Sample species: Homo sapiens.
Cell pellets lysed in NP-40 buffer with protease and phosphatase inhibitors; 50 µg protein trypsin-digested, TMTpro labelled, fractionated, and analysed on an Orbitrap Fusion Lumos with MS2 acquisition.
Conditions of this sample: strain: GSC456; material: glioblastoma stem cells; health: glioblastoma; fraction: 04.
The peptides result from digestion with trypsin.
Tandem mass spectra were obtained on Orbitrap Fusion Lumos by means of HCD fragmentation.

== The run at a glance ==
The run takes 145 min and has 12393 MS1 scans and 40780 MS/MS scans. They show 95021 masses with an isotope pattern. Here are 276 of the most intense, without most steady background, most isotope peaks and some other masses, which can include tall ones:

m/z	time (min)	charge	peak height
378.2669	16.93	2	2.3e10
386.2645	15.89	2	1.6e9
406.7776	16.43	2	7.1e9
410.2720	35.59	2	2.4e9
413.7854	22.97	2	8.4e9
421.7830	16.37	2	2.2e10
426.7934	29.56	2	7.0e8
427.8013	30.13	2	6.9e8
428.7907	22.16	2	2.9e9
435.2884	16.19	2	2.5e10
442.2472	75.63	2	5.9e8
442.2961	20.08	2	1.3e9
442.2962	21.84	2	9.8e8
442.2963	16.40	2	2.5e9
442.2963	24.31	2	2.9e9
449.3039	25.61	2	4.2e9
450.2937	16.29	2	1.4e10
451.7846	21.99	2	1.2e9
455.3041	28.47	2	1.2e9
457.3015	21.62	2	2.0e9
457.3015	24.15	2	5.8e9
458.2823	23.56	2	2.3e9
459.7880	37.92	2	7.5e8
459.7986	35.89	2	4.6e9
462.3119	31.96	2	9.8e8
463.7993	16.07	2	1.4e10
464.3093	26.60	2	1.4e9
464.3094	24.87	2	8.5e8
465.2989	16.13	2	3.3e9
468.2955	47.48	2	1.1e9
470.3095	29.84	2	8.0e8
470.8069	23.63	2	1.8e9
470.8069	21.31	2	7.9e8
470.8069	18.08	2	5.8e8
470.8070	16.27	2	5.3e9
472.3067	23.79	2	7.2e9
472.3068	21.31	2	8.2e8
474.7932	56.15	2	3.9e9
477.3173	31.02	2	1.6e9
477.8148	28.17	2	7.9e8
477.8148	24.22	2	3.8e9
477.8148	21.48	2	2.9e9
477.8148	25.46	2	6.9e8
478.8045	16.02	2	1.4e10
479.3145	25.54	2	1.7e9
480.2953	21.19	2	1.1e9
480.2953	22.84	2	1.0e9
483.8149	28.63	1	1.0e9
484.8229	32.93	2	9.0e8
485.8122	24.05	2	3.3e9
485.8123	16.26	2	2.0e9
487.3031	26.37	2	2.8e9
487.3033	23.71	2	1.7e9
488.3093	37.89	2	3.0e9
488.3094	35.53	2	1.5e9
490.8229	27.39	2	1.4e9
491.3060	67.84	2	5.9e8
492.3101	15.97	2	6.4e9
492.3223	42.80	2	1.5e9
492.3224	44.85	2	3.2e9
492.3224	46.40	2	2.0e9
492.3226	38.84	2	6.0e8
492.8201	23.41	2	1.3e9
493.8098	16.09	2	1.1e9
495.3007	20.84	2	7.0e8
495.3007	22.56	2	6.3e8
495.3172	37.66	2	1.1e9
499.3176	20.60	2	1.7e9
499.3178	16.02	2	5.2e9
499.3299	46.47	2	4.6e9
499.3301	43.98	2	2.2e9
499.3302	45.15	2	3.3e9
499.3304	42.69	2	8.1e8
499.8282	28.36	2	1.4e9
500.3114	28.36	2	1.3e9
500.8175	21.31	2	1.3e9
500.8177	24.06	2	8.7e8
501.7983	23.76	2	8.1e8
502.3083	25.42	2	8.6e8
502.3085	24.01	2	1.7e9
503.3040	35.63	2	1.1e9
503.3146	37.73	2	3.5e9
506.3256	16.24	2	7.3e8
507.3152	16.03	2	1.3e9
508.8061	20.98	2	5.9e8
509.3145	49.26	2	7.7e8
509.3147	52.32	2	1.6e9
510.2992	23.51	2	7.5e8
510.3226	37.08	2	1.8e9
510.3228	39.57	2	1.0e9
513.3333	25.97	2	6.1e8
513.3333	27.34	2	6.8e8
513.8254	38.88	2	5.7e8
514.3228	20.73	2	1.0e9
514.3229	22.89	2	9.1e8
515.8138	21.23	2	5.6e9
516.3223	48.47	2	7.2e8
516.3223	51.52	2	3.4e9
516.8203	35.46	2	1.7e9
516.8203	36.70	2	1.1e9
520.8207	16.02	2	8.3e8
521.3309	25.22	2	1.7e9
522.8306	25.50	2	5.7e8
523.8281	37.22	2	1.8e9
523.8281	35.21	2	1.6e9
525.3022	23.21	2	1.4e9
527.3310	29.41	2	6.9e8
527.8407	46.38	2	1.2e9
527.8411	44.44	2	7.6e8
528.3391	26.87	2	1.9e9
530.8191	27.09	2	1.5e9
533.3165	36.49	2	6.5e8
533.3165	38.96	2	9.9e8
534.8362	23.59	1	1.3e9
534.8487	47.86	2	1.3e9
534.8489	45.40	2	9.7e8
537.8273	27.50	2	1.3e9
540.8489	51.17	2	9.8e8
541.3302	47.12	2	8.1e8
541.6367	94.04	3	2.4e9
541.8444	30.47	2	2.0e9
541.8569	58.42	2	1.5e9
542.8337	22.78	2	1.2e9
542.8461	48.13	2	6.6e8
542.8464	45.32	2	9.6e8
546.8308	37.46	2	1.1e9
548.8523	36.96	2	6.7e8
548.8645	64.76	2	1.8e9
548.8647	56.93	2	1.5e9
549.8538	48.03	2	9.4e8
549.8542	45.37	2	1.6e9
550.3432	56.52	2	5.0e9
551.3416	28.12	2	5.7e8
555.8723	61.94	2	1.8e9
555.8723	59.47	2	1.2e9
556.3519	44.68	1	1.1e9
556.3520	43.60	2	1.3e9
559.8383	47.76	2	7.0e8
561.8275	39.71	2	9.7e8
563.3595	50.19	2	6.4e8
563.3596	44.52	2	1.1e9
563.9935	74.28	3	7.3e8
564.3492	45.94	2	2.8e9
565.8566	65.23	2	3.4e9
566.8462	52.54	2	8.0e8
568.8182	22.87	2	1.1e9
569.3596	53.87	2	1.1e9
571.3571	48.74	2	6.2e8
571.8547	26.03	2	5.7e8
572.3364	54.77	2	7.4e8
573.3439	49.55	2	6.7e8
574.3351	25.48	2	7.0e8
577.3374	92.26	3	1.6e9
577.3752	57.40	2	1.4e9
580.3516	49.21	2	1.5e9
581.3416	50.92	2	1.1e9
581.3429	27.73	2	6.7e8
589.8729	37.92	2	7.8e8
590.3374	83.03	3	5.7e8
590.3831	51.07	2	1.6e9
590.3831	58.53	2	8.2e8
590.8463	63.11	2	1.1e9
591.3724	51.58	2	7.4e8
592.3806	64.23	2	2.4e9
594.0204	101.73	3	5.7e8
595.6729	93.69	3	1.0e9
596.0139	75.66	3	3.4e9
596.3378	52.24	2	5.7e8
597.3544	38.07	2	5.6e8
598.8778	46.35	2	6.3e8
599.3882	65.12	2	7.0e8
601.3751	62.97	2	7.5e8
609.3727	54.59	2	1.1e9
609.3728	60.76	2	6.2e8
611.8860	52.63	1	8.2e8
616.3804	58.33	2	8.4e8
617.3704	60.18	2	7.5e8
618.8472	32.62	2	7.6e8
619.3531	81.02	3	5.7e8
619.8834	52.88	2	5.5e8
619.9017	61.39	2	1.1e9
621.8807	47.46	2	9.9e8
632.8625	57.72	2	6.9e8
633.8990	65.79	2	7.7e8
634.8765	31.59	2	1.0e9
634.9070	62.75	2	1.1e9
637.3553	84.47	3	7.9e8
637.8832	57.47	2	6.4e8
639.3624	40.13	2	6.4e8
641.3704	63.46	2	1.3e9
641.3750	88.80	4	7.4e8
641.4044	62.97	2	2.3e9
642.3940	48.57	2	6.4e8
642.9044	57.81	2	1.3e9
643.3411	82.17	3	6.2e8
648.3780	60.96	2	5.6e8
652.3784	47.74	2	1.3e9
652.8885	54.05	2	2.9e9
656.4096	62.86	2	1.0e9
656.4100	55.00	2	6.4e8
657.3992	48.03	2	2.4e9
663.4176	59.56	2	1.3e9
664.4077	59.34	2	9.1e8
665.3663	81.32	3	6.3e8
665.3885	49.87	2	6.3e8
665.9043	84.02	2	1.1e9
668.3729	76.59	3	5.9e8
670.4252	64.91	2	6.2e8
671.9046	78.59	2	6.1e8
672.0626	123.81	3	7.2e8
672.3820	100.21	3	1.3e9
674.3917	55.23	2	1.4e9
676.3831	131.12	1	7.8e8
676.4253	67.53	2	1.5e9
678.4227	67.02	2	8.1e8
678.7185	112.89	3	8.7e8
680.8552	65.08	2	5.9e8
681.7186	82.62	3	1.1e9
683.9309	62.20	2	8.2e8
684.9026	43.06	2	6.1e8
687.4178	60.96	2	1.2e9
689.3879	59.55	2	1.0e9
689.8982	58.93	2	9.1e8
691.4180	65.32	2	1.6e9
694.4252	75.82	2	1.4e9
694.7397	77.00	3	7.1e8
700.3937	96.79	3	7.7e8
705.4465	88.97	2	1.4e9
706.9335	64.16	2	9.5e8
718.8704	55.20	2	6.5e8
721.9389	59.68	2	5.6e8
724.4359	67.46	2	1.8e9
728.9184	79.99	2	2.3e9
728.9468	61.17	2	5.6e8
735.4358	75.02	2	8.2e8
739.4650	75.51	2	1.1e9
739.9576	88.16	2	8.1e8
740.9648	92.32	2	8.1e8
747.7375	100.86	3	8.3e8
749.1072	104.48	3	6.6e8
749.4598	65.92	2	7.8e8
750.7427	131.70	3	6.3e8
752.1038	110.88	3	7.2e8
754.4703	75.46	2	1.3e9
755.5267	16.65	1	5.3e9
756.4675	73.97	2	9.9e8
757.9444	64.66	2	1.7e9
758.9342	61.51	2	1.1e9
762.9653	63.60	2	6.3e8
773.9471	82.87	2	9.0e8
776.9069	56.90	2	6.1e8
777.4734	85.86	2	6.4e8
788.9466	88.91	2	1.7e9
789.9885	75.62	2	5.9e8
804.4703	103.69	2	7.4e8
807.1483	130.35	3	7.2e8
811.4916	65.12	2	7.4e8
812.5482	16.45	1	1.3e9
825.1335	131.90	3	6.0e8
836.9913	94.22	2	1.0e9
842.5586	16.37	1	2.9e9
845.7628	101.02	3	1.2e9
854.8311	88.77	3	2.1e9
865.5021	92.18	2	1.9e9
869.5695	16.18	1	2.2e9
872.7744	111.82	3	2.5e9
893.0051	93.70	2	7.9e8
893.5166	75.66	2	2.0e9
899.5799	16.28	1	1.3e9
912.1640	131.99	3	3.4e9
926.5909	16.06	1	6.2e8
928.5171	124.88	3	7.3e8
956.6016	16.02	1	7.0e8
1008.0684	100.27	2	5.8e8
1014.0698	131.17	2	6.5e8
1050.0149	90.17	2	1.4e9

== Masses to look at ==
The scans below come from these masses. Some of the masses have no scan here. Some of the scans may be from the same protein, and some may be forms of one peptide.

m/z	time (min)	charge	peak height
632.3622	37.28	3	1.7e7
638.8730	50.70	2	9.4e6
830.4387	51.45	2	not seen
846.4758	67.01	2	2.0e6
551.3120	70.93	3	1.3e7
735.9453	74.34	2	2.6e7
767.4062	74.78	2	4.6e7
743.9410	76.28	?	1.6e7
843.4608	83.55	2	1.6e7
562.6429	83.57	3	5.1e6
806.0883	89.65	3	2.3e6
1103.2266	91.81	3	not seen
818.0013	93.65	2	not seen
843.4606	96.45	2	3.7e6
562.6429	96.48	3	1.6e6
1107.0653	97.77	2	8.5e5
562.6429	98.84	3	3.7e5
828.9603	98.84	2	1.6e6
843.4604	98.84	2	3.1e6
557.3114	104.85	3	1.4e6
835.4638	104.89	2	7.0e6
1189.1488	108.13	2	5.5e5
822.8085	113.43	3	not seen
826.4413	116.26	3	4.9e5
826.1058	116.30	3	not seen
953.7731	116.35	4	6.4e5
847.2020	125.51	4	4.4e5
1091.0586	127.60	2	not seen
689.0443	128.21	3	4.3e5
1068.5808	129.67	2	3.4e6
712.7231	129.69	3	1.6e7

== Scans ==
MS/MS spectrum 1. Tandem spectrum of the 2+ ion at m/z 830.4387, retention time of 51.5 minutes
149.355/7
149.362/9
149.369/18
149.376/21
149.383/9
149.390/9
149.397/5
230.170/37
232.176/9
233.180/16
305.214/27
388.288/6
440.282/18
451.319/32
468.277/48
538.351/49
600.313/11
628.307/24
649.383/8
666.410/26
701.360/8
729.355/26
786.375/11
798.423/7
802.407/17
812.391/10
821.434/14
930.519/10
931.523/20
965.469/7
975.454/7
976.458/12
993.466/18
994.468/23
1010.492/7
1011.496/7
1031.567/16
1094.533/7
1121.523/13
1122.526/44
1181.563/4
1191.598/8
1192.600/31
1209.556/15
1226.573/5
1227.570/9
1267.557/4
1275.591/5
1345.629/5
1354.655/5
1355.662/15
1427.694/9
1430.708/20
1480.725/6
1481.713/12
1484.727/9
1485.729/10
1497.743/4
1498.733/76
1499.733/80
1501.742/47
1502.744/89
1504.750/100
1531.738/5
Candidate: (tmtpro)-YC(cam)TTYQSK(tmtpro) selected as M+1, probability 0.99
Source protein: Calcium-transporting ATPase type 2C member 1 (ATP2C1, P98194)
Fragment matches: {"538.351": "y2", "468.277": "b1", "1122.526": "b6 iso1", "451.319": "y1", "1192.600": "y7 iso1", "305.214": "tag ion", "729.355": "b3", "666.410": "y3", "628.307": "b2", "994.468": "b5 iso1", "931.523": "y5 iso1", "440.282": "a1", "993.466": "b5", "1031.567": "y6", "1121.523": "b6", "976.458": "b5-18 iso1", "600.313": "a2", "930.519": "y5", "812.391": "b4-18", "1191.598": "y7", "649.383": "y3-17", "701.360": "a3", "965.469": "a5", "975.454": "b5-18"}

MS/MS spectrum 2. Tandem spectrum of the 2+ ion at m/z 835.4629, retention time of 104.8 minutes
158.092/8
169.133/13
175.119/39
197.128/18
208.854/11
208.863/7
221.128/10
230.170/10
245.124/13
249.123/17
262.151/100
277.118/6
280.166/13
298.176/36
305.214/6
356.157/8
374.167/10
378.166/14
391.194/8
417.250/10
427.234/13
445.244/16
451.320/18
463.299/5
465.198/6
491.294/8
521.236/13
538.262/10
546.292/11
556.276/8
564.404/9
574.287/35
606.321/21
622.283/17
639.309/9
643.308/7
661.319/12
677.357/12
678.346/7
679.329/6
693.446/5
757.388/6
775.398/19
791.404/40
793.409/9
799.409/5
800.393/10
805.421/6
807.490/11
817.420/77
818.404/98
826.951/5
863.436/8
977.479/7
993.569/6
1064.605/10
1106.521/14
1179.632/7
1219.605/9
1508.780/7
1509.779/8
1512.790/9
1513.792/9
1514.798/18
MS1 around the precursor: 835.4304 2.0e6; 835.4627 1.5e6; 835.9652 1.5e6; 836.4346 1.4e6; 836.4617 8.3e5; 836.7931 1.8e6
Candidate: (tmtpro)-WDAWNELK(tmtpro), probability 0.99
Source protein: Acyl-CoA-binding protein (DBI, P07108)
Fragment matches: {"606.321": "b2", "451.320": "y1", "1106.521": "b6", "677.357": "b3", "807.490": "y4", "1064.605": "y6", "564.404": "y2", "1219.605": "b7", "491.294": "b1", "863.436": "b4", "1179.632": "y7", "977.479": "b5", "305.214": "tag ion", "993.569": "y5", "693.446": "y3", "463.299": "a1", "826.951": "precursor-17^2"}

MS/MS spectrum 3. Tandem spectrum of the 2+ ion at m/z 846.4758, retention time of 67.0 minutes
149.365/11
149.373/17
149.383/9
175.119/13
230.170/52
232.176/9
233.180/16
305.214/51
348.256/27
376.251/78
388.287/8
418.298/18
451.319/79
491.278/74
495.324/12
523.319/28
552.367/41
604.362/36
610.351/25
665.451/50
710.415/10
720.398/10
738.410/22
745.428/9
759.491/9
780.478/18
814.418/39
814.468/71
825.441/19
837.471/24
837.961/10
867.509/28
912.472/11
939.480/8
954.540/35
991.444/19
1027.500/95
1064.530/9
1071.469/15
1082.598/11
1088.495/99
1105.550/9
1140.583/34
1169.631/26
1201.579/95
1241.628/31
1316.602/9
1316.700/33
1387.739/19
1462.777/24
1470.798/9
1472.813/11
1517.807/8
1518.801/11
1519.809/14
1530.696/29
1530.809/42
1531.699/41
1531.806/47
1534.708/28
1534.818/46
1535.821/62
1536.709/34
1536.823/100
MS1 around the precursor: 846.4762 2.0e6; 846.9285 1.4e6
Candidate: (tmtpro)-AFSQSSDLTK(tmtpro), probability 0.99
Source protein: Zinc finger protein with KRAB and SCAN domains 1 (ZKSCAN1, P17029)
Fragment matches: {"1027.500": "b7", "451.319": "y1", "376.251": "b1", "305.214": "tag ion", "665.451": "y3", "552.367": "y2", "954.540": "y6", "1140.583": "b8", "1316.700": "y9", "1241.628": "b9", "867.509": "y5", "523.319": "b2", "348.256": "a1", "1169.631": "y8", "610.351": "b3", "837.471": "precursor-18^2", "738.410": "b4", "825.441": "b5", "780.478": "y4", "495.324": "a2", "1082.598": "y7", "912.472": "b6", "710.415": "a4", "837.961": "precursor-17^2", "720.398": "b4-18"}

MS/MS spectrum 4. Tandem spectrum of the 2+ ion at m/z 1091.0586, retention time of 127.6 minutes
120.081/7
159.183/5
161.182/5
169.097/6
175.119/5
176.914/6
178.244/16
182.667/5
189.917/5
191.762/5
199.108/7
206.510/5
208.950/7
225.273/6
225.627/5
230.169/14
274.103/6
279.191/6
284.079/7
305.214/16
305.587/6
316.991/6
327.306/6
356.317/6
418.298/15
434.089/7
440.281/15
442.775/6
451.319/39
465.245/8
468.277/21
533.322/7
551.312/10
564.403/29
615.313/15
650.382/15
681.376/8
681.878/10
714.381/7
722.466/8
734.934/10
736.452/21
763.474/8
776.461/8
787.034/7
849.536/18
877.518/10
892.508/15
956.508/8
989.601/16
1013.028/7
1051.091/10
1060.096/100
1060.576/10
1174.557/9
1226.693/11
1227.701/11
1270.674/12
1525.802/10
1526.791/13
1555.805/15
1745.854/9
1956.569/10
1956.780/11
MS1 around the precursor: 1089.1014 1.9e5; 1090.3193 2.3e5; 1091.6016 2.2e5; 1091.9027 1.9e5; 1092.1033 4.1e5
Candidate: unknown

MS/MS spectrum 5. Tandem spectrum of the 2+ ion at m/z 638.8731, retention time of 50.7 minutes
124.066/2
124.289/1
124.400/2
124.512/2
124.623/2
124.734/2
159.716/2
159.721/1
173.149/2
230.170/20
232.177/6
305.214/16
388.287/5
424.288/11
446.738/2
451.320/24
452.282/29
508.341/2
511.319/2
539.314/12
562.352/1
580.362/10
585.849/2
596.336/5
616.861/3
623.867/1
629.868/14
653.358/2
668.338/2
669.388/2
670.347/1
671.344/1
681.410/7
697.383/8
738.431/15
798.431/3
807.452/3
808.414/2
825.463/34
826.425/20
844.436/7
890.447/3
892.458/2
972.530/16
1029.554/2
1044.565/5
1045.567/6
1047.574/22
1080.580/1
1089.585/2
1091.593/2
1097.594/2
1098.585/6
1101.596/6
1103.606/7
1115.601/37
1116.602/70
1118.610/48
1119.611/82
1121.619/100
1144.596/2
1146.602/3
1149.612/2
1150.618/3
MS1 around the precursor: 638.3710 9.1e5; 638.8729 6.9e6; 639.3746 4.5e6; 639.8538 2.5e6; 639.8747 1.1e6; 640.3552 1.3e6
Candidate: unidentified

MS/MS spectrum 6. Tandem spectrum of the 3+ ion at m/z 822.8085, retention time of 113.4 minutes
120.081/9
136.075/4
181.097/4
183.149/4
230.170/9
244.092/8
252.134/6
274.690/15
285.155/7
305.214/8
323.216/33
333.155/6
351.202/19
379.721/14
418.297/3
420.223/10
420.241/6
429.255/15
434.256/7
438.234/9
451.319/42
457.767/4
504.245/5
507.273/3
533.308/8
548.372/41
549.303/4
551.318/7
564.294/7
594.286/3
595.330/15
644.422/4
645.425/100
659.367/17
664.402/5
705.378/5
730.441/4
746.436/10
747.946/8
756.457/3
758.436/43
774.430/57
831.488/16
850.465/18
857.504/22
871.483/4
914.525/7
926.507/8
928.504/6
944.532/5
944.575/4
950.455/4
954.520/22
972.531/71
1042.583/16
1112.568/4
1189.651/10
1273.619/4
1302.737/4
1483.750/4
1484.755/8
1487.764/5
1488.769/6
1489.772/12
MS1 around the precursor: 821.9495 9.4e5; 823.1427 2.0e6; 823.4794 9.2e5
Candidate: (tmtpro)-DSGPLPTPPGVSLLGEPPK(tmtpro), probability 0.99
Source protein: Isoform 2 of Ribonucleoprotein PTB-binding 1 (RAVER1, Q8IY67-2)
Fragment matches: {"645.425": "y3", "972.531": "b7", "774.430": "b5", "451.319": "y1", "548.372": "y2", "323.216": "y3^2", "954.520": "b7-18", "351.202": "int. PPGV", "831.488": "y5", "274.690": "y2^2", "746.436": "a5", "438.234": "int. PPGVS", "747.946": "y12^2", "305.214": "tag ion", "564.294": "b3", "551.318": "int. PPGVSL", "420.241": "b1", "252.134": "int. PPG", "944.532": "a7", "871.483": "b6", "944.575": "y6", "549.303": "int. PTPPGV", "507.273": "b2", "756.457": "y4-18"}

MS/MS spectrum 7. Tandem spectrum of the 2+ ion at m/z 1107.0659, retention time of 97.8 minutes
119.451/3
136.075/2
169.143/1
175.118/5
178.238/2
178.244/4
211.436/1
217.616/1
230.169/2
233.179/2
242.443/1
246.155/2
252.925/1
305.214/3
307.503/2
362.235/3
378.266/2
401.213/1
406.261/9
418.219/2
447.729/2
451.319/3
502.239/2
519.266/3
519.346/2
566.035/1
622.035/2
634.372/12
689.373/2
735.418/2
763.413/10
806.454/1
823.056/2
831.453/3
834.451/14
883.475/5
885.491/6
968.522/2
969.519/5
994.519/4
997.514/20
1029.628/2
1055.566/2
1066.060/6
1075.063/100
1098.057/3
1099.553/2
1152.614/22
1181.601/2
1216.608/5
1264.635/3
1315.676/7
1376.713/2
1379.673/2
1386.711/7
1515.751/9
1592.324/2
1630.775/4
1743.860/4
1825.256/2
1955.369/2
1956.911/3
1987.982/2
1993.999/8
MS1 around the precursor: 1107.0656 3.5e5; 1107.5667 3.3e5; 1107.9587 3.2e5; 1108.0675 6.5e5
Candidate: (tmtpro)-TIDEAYPSM(ox)PVGITGWR, probability 0.99
Source protein: Translation initiation factor IF-2, mitochondrial (MTIF2, P46199)
Fragment matches: {"1075.063": "precursor-64^2", "1152.614": "y11-64", "997.514": "b6", "834.451": "b5", "634.372": "b3", "763.413": "b4", "1515.751": "y14-64", "406.261": "b1", "1386.711": "y13-64", "1315.676": "y12-64", "885.491": "y8", "175.118": "y1", "969.519": "a6", "1216.608": "y11", "1630.775": "y15-64", "1743.860": "y16-64", "305.214": "tag ion", "1264.635": "b9-64", "1098.057": "precursor-18^2", "519.266": "y4", "502.239": "y4-17", "1181.601": "b8", "418.219": "y3", "1055.566": "y10-64", "378.266": "a1", "689.373": "y6", "735.418": "a4", "519.346": "b2", "136.075": "imm Y", "1379.673": "y12", "806.454": "a5"}

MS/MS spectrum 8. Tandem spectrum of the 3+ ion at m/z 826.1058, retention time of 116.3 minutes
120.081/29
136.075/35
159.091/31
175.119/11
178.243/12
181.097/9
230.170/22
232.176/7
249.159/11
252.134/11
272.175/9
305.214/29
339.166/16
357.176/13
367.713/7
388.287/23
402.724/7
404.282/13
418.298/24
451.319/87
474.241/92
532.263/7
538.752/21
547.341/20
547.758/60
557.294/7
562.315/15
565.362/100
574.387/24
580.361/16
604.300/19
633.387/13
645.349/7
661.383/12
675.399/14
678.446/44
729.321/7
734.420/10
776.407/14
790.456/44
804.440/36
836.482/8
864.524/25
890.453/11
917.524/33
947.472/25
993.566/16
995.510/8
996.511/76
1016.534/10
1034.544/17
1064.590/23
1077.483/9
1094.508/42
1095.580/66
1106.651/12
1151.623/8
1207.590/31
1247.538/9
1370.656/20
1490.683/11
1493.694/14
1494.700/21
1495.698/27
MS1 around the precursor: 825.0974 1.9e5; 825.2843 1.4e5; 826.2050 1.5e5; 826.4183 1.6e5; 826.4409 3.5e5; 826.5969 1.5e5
Candidate: (tmtpro)-QEVDNGM(ox)LYLEWINK(tmtpro), probability 0.99
Source protein: Apoptotic protease-activating factor 1 (APAF1, O14727)
Fragment matches: {"565.362": "y2", "451.319": "y1", "678.446": "y3", "1094.508": "b7", "136.075": "imm Y", "159.091": "imm W", "1207.590": "b8", "305.214": "tag ion", "947.472": "b6", "864.524": "y4", "1370.656": "b9", "993.566": "y5", "562.315": "b2", "776.407": "b4", "633.387": "a3", "1106.651": "y6", "661.383": "b3", "890.453": "b5", "1077.483": "b7-17"}

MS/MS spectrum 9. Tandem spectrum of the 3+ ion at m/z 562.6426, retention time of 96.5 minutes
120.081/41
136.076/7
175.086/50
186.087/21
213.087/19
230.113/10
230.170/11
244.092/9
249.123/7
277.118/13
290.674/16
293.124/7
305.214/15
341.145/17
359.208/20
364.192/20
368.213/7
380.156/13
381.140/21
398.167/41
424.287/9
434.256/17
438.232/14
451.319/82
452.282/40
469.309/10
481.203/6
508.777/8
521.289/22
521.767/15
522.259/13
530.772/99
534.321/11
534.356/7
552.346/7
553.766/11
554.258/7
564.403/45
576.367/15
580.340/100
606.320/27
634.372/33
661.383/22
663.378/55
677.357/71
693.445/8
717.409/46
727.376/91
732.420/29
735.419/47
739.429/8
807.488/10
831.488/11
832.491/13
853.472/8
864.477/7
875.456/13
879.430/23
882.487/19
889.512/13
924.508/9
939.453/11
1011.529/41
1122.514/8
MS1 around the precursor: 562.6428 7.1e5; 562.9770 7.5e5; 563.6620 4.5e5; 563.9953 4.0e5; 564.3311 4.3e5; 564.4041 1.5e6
Against scan 2, this peptide measures about 15.99 Da heavier. Recurring here: that scan's b2, b3, y1, y2, y3 and y4. Moved by the same mass: scan 2's b4 to 879.430, b6 to 1122.514.
Candidate: (tmtpro)-WDAW(ox)NELK(tmtpro), probability 0.90
Source protein: Acyl-CoA-binding protein (DBI, P07108)
Fragment matches: {"451.319": "y1", "677.357": "b3", "564.403": "y2", "606.320": "b2", "879.430": "b4", "305.214": "tag ion", "807.488": "y4", "693.445": "y3", "1122.514": "b6"}

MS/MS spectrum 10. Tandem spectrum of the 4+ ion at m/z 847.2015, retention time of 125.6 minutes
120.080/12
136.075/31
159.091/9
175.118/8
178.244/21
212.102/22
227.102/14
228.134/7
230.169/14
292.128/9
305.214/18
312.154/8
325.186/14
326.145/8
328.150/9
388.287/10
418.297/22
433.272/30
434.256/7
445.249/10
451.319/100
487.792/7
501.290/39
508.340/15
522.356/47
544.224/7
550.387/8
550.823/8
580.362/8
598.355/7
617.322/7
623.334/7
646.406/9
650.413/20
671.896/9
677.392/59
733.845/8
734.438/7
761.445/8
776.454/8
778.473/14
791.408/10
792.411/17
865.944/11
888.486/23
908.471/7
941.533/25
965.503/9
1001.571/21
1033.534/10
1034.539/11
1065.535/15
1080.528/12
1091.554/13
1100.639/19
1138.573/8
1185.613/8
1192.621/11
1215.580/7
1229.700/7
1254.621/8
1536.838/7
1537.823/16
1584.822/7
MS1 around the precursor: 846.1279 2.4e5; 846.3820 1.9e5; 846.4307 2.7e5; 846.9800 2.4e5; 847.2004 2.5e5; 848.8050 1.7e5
Candidate: (tmtpro)-QPFPNIVQLGLC(cam)EPETSEVYQQAK(tmtpro) selected as M+2, probability 0.90
Source protein: Apoptotic protease-activating factor 1 (APAF1, O14727)
Fragment matches: {"451.319": "y1", "677.392": "b3", "522.356": "y2", "136.075": "imm Y", "433.272": "b1", "941.533": "y5", "888.486": "b5", "212.102": "int. PN", "1001.571": "b6", "650.413": "y3", "1100.639": "b7", "305.214": "tag ion", "792.411": "y11^2", "325.186": "int. PNI", "227.102": "int. EP", "778.473": "y4", "120.080": "imm F", "328.150": "int. PET", "292.128": "int. YQ", "761.445": "y4-17", "544.224": "int. PETSE", "228.134": "int. NI"}

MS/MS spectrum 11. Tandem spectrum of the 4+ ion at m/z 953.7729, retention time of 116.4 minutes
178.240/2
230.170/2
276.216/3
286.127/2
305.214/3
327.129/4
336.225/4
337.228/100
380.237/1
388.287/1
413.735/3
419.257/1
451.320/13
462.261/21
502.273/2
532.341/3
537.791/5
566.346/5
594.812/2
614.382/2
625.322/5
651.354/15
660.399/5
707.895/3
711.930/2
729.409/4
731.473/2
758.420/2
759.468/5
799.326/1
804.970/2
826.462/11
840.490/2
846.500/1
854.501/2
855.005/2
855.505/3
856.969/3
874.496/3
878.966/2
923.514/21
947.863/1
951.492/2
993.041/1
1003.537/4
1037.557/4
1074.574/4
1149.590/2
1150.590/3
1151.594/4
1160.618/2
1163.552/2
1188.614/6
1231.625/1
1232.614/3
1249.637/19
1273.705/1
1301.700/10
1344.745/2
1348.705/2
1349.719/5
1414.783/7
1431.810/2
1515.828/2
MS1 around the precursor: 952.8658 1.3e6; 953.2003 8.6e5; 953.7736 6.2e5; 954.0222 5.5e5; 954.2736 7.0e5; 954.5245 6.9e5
Candidate: no confident match

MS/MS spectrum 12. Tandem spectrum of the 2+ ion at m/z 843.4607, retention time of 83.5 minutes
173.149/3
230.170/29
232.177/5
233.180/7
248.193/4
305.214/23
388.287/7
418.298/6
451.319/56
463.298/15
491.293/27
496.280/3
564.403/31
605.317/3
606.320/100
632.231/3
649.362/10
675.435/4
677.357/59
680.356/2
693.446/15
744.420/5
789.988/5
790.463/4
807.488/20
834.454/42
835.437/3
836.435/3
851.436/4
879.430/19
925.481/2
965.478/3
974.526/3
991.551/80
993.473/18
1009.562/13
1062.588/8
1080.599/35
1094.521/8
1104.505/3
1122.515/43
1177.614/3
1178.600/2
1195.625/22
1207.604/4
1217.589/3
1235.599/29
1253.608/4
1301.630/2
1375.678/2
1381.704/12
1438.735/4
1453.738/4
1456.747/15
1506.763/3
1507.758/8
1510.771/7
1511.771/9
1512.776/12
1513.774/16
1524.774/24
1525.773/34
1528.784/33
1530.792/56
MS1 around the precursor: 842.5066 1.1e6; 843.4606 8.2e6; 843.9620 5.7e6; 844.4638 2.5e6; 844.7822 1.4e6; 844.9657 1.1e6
The same neutral mass as scan 9, in a different charge state, but 13 min earlier. Shared peaks include scan 9's b2, b3, b4, b6, y1, y2, y3 and y4.
Candidate: (tmtpro)-WDAW(ox)NELK(tmtpro), probability 0.90
Source protein: Acyl-CoA-binding protein (DBI, P07108)
Fragment matches: {"606.320": "b2", "991.551": "y5-18", "677.357": "b3", "451.319": "y1", "1122.515": "b6", "834.454": "precursor-18^2", "1080.599": "y6", "564.403": "y2", "1235.599": "b7", "491.293": "b1", "305.214": "tag ion", "1195.625": "y7", "807.488": "y4", "879.430": "b4", "993.473": "b5", "463.298": "a1", "693.446": "y3", "1009.562": "y5", "649.362": "a3", "1062.588": "y6-18", "1094.521": "a6", "851.436": "a4", "1207.604": "a7", "790.463": "y4-17", "675.435": "y3-18", "1177.614": "y7-18", "496.280": "y5-18^2", "1217.589": "b7-18", "1104.505": "b6-18", "965.478": "a5", "1178.600": "y7-17"}

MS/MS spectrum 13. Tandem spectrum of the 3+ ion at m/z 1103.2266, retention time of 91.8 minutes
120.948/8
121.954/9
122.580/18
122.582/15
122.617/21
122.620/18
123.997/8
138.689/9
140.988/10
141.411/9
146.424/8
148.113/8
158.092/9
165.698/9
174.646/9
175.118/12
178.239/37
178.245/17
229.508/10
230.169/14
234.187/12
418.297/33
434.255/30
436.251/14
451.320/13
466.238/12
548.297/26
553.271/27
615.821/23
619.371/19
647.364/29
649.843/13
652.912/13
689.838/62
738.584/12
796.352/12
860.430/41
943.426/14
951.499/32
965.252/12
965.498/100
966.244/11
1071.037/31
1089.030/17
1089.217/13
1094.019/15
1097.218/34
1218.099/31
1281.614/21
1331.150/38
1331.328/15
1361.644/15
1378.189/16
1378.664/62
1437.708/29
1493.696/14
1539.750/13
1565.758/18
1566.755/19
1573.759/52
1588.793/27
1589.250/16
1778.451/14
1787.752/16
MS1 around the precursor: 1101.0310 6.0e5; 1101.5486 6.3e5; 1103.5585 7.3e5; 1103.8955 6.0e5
Candidate: (tmtpro)-ENVPENSRPATGYPLPPQIFNESQYR, probability 0.99
Source protein: Adapter SH3BGRL (SH3BGRL, O75368)
Fragment matches: {"965.498": "b15^2", "689.838": "y11^2", "1378.664": "y11", "860.430": "b13^2", "1331.150": "y23^2", "1097.218": "precursor-18^3", "1218.099": "y21^2", "434.255": "b1", "647.364": "b3", "1437.708": "y25^2", "1588.793": "y13", "553.271": "y4", "548.297": "b2", "615.821": "b8^2", "1281.614": "y10", "619.371": "a3", "1378.189": "b22^2", "1361.644": "y11-17", "943.426": "y7", "436.251": "int. LPPQ", "1539.750": "b12-17", "466.238": "y3", "796.352": "y6", "175.118": "y1", "158.092": "y1-17"}

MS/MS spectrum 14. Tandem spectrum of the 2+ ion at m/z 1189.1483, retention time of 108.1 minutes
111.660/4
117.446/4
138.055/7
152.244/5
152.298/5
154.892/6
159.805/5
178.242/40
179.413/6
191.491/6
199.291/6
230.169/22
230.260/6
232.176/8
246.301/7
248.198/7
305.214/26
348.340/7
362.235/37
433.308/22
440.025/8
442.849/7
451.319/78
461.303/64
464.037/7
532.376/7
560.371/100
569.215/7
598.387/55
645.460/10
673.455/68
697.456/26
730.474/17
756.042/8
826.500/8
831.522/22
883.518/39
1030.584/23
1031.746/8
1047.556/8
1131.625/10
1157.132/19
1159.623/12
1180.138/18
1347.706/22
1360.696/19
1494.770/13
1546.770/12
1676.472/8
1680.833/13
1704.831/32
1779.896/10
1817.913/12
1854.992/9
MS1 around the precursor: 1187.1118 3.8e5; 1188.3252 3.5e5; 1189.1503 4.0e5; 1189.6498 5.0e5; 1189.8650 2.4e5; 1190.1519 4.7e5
Candidate: (tmtpro)-GVVIGTGENSEFGEVFK(tmtpro), probability 0.99
Source protein: Calcium-transporting ATPase type 2C member 1 (ATP2C1, P98194)
Fragment matches: {"560.371": "b3", "451.319": "y1", "673.455": "b4", "461.303": "b2", "598.387": "y2", "883.518": "y5", "362.235": "b1", "1704.831": "y13", "697.456": "y3", "305.214": "tag ion", "1030.584": "y6", "831.522": "b6", "433.308": "a2", "1347.706": "b11", "1360.696": "y9", "1180.138": "precursor-18^2", "730.474": "b5", "1680.833": "b14", "1494.770": "b12", "1546.770": "y11", "1817.913": "y14", "1159.623": "y7", "1779.896": "b15", "645.460": "a4", "1131.625": "b9", "826.500": "y4", "532.376": "a3"}

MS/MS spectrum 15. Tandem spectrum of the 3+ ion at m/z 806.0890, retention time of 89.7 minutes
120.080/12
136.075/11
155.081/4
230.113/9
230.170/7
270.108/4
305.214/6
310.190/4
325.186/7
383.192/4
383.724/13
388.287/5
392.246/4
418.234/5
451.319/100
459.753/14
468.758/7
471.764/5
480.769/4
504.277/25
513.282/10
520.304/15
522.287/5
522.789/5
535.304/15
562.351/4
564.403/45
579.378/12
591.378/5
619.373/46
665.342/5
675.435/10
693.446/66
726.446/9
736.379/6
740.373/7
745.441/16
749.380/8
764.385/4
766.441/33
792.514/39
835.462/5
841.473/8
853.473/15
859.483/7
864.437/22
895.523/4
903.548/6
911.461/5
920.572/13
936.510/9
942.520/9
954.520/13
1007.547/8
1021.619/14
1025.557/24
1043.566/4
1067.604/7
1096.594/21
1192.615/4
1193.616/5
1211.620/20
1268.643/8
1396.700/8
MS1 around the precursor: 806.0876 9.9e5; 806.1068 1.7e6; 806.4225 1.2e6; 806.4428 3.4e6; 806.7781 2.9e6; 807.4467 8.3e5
Candidate: (tmtpro)-TEPINTTYSYTDFQK(tmtpro), probability 0.99
Source protein: DDB1- and CUL4-associated factor 16 (DCAF16, Q9NXF7)
Fragment matches: {"451.319": "y1", "745.441": "b4", "535.304": "b2", "120.080": "imm F", "579.378": "y2", "136.075": "imm Y", "942.520": "y5", "726.446": "y3", "841.473": "y4", "859.483": "b5", "325.186": "int. PIN", "305.214": "tag ion", "471.764": "y5^2", "1193.616": "y7 iso1", "1043.566": "b7-18", "562.351": "y2-17", "1192.615": "y7"}

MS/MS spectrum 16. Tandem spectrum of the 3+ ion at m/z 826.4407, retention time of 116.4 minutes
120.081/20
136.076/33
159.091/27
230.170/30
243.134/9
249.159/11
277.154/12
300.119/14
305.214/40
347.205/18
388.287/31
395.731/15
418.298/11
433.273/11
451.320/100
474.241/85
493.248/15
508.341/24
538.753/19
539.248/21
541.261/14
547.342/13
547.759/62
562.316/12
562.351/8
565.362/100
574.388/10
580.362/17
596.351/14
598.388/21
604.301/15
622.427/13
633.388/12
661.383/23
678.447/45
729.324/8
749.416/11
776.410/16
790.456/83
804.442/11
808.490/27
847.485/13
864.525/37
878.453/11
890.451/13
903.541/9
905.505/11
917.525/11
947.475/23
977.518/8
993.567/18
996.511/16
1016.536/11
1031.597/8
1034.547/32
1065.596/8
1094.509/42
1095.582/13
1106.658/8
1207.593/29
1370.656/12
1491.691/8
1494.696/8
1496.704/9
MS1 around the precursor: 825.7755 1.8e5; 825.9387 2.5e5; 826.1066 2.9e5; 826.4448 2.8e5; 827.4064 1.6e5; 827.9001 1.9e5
Candidate: (tmtpro)-QEVDNGM(ox)LYLEWINK(tmtpro) selected as M+1, probability 0.99
Source protein: Apoptotic protease-activating factor 1 (APAF1, O14727)
Fragment matches: {"565.362": "y2", "451.320": "y1", "678.447": "y3", "1094.509": "b7", "305.214": "tag ion", "864.525": "y4", "136.076": "imm Y", "1207.593": "b8", "159.091": "imm W", "947.475": "b6", "661.383": "b3", "993.567": "y5", "776.410": "b4", "890.451": "b5", "562.316": "b2", "633.388": "a3", "1370.656": "b9", "433.273": "b1", "1106.658": "y6"}

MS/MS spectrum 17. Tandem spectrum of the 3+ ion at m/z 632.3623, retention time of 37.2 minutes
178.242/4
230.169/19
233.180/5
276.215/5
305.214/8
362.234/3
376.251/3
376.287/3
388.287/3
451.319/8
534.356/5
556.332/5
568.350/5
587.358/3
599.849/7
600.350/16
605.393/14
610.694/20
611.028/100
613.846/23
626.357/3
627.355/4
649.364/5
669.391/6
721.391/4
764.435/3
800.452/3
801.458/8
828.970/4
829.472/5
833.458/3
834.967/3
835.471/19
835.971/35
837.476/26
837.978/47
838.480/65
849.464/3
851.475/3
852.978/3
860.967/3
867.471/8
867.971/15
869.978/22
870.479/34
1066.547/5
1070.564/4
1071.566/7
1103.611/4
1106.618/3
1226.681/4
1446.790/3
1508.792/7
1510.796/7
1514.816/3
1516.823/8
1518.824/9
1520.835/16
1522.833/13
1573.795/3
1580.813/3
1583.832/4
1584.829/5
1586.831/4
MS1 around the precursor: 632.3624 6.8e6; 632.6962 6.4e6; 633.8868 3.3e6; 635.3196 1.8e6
Candidate: (tmtpro)-GTSK(tmtpro)EDAM(ox)K(tmtpro), probability 0.90
Source protein: Acyl-CoA-binding protein (DBI, P07108)
Fragment matches: {"611.028": "precursor-64^3", "613.846": "b6^2", "605.393": "y3-64", "451.319": "y1", "1516.823": "y8-17", "305.214": "tag ion", "669.391": "y3", "556.332": "b5^2", "649.364": "b7^2", "534.356": "y2-64", "1226.681": "b6", "626.357": "precursor-18^3", "362.234": "b1", "849.464": "y5-64"}

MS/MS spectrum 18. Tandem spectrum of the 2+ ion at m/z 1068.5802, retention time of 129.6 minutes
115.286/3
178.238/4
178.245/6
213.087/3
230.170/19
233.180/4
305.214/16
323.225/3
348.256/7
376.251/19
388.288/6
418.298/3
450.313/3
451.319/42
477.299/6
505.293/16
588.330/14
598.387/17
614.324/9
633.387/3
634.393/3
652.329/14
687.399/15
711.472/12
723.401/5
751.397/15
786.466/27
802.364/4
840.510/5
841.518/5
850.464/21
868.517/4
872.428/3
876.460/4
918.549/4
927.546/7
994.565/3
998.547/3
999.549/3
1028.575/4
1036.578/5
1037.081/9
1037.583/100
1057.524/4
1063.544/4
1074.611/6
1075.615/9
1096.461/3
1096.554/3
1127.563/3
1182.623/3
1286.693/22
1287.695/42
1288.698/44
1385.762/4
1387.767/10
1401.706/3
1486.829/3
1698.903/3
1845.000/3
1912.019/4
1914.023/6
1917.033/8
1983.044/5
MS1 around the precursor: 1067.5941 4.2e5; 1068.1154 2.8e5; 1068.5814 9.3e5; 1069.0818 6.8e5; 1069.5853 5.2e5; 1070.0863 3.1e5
Candidate: (tmtpro)-AEM(ox)VVPDFSELFK(tmtpro), probability 0.99
Source protein: Endoplasmic reticulum transmembrane helix translocase (ATP13A1, Q9HD20)
Fragment matches: {"451.319": "y1", "786.466": "b5-64", "1286.693": "y8", "850.464": "b5", "376.251": "b1", "598.387": "y2", "505.293": "b2", "305.214": "tag ion", "751.397": "b4", "687.399": "b4-64", "588.330": "b3-64", "652.329": "b3", "711.472": "y3", "1037.081": "precursor-64^2 iso1", "927.546": "y5", "348.256": "a1", "1074.611": "y6", "477.299": "a2", "723.401": "a4", "840.510": "y4", "1036.578": "precursor-64^2", "1385.762": "y9", "999.549": "b7-64 iso1", "998.547": "b7-64"}

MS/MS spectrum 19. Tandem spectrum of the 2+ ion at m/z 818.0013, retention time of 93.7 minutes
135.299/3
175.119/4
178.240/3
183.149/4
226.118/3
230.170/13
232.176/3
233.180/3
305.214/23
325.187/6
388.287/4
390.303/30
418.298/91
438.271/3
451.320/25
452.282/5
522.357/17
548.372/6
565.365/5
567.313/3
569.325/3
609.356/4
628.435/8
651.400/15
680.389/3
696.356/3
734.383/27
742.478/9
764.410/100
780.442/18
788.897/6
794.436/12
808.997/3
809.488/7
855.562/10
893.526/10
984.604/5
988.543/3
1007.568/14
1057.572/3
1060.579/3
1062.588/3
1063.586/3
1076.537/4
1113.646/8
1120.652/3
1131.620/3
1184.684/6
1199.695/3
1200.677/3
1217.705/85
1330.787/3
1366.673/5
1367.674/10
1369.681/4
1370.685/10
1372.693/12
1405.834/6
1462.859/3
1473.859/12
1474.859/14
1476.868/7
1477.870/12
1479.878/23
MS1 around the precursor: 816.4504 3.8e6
Candidate: (tmtpro)-LPLNIEEAK(tmtpro), probability 0.99
Source protein: Apoptotic protease-activating factor 1 (APAF1, O14727)
Fragment matches: {"418.298": "b1", "1217.705": "y8", "390.303": "a1", "451.320": "y1", "305.214": "tag ion", "780.442": "y4", "522.357": "y2", "651.400": "y3", "1007.568": "y6", "855.562": "b5", "893.526": "y5", "742.478": "b4", "1113.646": "b7", "628.435": "b3", "809.488": "precursor-17^2", "325.187": "int. PLN", "1184.684": "b8", "984.604": "b6", "609.356": "y8^2", "567.313": "int. PLNIE", "1120.652": "y7", "696.356": "int. PLNIEE", "808.997": "precursor-18^2", "1200.677": "y8-17", "438.271": "int. PLNI", "1199.695": "y8-18"}

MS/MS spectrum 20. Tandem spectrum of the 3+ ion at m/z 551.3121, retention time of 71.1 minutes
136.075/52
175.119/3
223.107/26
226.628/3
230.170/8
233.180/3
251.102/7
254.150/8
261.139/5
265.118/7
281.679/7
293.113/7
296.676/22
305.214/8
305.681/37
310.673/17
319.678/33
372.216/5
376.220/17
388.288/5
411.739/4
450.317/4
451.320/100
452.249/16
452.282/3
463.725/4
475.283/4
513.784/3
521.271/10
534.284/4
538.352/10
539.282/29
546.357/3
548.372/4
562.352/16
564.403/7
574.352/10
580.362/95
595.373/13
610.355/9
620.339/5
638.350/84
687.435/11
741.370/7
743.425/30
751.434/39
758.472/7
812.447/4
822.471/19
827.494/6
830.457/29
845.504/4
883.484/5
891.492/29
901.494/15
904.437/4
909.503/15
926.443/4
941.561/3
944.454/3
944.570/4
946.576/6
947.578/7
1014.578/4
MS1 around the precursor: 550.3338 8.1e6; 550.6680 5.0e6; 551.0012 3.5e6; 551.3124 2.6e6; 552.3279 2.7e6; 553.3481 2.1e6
Candidate: (tmtpro)-M(ox)SVLASYEK(tmtpro), probability 0.99
Source protein: Endoplasmic reticulum transmembrane helix translocase (ATP13A1, Q9HD20)
Fragment matches: {"451.320": "y1", "580.362": "y2", "638.350": "b3", "136.075": "imm Y", "751.434": "b4", "743.425": "y3", "539.282": "b2", "891.492": "b6-18", "830.457": "y4", "223.107": "int. SY-28", "822.471": "b5", "452.249": "b1", "562.352": "y2-18", "909.503": "b6", "901.494": "y5", "687.435": "b4-64", "521.271": "b2-18", "574.352": "b3-64", "610.355": "a3", "305.214": "tag ion", "251.102": "int. SY", "293.113": "int. YE", "281.679": "y2-18^2", "758.472": "b5-64", "265.118": "int. YE-28", "620.339": "b3-18", "883.484": "y5-18", "372.216": "y3^2", "812.447": "y4-18", "1014.578": "y6", "845.504": "b6-64", "475.283": "b2-64"}

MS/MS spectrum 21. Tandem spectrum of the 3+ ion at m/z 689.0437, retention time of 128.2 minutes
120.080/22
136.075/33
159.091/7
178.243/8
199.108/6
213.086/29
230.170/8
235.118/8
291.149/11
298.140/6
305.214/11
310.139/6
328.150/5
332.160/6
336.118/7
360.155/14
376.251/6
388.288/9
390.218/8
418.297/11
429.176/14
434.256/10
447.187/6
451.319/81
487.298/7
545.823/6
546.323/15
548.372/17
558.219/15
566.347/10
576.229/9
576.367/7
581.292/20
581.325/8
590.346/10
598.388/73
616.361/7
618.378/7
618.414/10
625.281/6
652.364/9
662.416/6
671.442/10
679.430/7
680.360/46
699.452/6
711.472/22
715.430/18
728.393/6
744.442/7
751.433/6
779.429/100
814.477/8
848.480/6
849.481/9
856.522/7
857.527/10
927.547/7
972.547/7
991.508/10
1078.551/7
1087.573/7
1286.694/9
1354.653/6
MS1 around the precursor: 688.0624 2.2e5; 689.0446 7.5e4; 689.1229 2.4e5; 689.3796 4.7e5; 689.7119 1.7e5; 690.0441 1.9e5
Compared with scan 18, this peptide measures about 71.04 Da lighter. Shared peaks include that scan's y1, y2, y3, y5 and y8. Shifted by that mass: that scan's b2 to 434.256 (b1 here), b3 to 581.292 (b2 here), b4 to 680.360 (b3 here), b5 to 779.429 (b4 here).
Candidate: (tmtpro)-EM(ox)VVPDFSELFK(tmtpro), probability 0.99
Source protein: Endoplasmic reticulum transmembrane helix translocase (ATP13A1, Q9HD20)
Fragment matches: {"779.429": "b4", "451.319": "y1", "598.388": "y2", "680.360": "b3", "213.086": "int. PD", "711.472": "y3", "120.080": "imm F", "581.292": "b2", "715.430": "b4-64", "360.155": "int. PDF", "305.214": "tag ion", "991.508": "b6", "434.256": "b1", "1286.694": "y8", "576.229": "int. PDFSE", "652.364": "a3", "927.547": "y5", "616.361": "b3-64", "447.187": "int. PDFS", "751.433": "a4", "1354.653": "b9"}

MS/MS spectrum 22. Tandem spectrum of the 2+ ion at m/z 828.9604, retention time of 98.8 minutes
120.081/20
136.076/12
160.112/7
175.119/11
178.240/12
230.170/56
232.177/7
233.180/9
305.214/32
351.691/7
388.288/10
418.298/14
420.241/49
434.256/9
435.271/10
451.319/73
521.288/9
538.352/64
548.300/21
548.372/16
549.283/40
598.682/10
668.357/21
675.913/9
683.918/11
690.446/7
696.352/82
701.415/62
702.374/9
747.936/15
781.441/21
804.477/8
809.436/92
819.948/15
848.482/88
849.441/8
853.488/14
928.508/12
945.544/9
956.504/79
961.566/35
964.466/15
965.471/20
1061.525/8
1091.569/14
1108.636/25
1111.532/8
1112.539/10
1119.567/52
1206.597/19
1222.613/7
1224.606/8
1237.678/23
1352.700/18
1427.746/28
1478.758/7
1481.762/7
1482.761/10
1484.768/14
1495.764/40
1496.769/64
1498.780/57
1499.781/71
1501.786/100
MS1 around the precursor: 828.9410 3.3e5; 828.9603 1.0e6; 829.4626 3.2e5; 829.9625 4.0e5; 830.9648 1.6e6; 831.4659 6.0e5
Candidate: (tmtpro)-DEFIFYSK(tmtpro), probability 0.99
Source protein: Uridine-cytidine kinase-like 1 (UCKL1, Q9NWZ5)
Fragment matches: {"809.436": "b4", "848.482": "y4", "696.352": "b3", "956.504": "b5", "451.319": "y1", "538.352": "y2", "701.415": "y3", "1119.567": "b6", "420.241": "b1", "549.283": "b2", "961.566": "y5", "305.214": "tag ion", "1108.636": "y6", "1237.678": "y7", "781.441": "a4", "668.357": "a3", "120.081": "imm F", "1206.597": "b7", "819.948": "precursor-18^2", "1091.569": "a6", "928.508": "a5", "136.076": "imm Y", "521.288": "a2"}

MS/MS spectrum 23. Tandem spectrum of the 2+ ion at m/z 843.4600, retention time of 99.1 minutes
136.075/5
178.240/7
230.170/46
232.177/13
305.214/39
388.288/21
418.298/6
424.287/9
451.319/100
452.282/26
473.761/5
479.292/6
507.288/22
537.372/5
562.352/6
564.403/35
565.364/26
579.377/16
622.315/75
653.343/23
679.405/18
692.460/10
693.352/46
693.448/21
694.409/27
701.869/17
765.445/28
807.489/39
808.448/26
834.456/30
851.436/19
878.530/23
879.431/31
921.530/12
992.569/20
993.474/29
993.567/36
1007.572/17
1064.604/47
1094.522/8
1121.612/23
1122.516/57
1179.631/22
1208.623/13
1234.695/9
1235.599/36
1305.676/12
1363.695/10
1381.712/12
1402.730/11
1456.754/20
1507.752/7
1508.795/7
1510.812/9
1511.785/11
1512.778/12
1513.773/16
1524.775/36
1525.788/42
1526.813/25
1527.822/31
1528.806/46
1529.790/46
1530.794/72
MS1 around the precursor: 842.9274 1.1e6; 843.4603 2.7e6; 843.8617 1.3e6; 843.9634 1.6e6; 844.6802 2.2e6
Same neutral mass as scan 9, at another charge, but 3 min later. A modification may sit on another residue here, which would move the fragments between the two sites. Recurring here: scan 9's b4, b6, y1, y2, y3 and y4.
Candidate: (tmtpro)-W(ox)DAWNELK(tmtpro), probability 0.90
Source protein: Acyl-CoA-binding protein (DBI, P07108)
Fragment matches: {"451.319": "y1", "622.315": "b2", "1122.516": "b6", "1064.604": "y6", "693.352": "b3", "305.214": "tag ion", "807.489": "y4", "1235.599": "b7", "993.567": "y5", "564.403": "y2", "879.431": "b4", "834.456": "precursor-18^2", "993.474": "b5", "507.288": "b1", "1179.631": "y7", "693.448": "y3", "851.436": "a4", "1094.522": "a6", "479.292": "a1"}

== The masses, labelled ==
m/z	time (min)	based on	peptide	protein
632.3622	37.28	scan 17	(tmtpro)-GTSK(tmtpro)EDAM(ox)K(tmtpro)	DBI
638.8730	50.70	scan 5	unassigned	-
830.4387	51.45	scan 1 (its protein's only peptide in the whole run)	(tmtpro)-YC(cam)TTYQSK(tmtpro) selected as M+1	ATP2C1 (rests on one peptide)
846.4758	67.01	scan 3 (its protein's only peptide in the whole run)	(tmtpro)-AFSQSSDLTK(tmtpro)	ZKSCAN1 (rests on one peptide)
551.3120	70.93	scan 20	(tmtpro)-M(ox)SVLASYEK(tmtpro)	ATP13A1
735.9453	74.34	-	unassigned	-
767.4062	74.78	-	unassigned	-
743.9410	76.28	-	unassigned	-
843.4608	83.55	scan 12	(tmtpro)-WDAW(ox)NELK(tmtpro)	DBI
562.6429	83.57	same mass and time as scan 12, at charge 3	(tmtpro)-WDAW(ox)NELK(tmtpro)	DBI
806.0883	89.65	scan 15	(tmtpro)-TEPINTTYSYTDFQK(tmtpro)	DCAF16
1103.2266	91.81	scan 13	(tmtpro)-ENVPENSRPATGYPLPPQIFNESQYR	SH3BGRL
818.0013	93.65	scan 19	(tmtpro)-LPLNIEEAK(tmtpro)	APAF1
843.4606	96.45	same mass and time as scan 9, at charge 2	(tmtpro)-WDAW(ox)NELK(tmtpro)	DBI
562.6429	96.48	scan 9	(tmtpro)-WDAW(ox)NELK(tmtpro)	DBI
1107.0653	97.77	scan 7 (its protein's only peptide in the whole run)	(tmtpro)-TIDEAYPSM(ox)PVGITGWR	MTIF2 (rests on one peptide)
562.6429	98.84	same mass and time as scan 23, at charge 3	(tmtpro)-W(ox)DAWNELK(tmtpro)	DBI
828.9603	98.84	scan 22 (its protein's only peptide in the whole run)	(tmtpro)-DEFIFYSK(tmtpro)	UCKL1 (rests on one peptide)
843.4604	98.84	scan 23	(tmtpro)-W(ox)DAWNELK(tmtpro)	DBI
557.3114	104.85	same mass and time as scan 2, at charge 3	(tmtpro)-WDAWNELK(tmtpro)	DBI
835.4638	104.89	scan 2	(tmtpro)-WDAWNELK(tmtpro)	DBI
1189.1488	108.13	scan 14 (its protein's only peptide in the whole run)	(tmtpro)-GVVIGTGENSEFGEVFK(tmtpro)	ATP2C1 (rests on one peptide)
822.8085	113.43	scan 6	(tmtpro)-DSGPLPTPPGVSLLGEPPK(tmtpro)	RAVER1
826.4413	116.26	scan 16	(tmtpro)-QEVDNGM(ox)LYLEWINK(tmtpro) selected as M+1	APAF1
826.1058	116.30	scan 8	(tmtpro)-QEVDNGM(ox)LYLEWINK(tmtpro)	APAF1
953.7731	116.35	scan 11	unassigned	-
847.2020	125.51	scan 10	(tmtpro)-QPFPNIVQLGLC(cam)EPETSEVYQQAK(tmtpro) selected as M+2	APAF1
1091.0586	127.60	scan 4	unassigned	-
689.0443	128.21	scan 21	(tmtpro)-EM(ox)VVPDFSELFK(tmtpro)	ATP13A1
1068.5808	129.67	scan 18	(tmtpro)-AEM(ox)VVPDFSELFK(tmtpro)	ATP13A1
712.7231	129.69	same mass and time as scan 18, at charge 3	(tmtpro)-AEM(ox)VVPDFSELFK(tmtpro)	ATP13A1

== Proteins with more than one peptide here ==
- Scans 1 and 14: 2 peptides of Calcium-transporting ATPase type 2C member 1 (ATP2C1, P98194). These scans cover residues 230-246 and 489-496 of its 919 residues.
- Scans 2, 9, 12, 17 and 23: 2 peptides of Acyl-CoA-binding protein (DBI, P07108). These scans cover residues 56-72 of its 87 residues.
- Scans 8, 10, 16 and 19: 3 peptides of Apoptotic protease-activating factor 1 (APAF1, O14727). These scans cover residues 216-224, 558-581 and 586-600 of its 1248 residues.
- Scans 18, 20 and 21: 3 peptides of Endoplasmic reticulum transmembrane helix translocase (ATP13A1, Q9HD20). These scans cover residues 227-239 and 633-641 of its 1204 residues.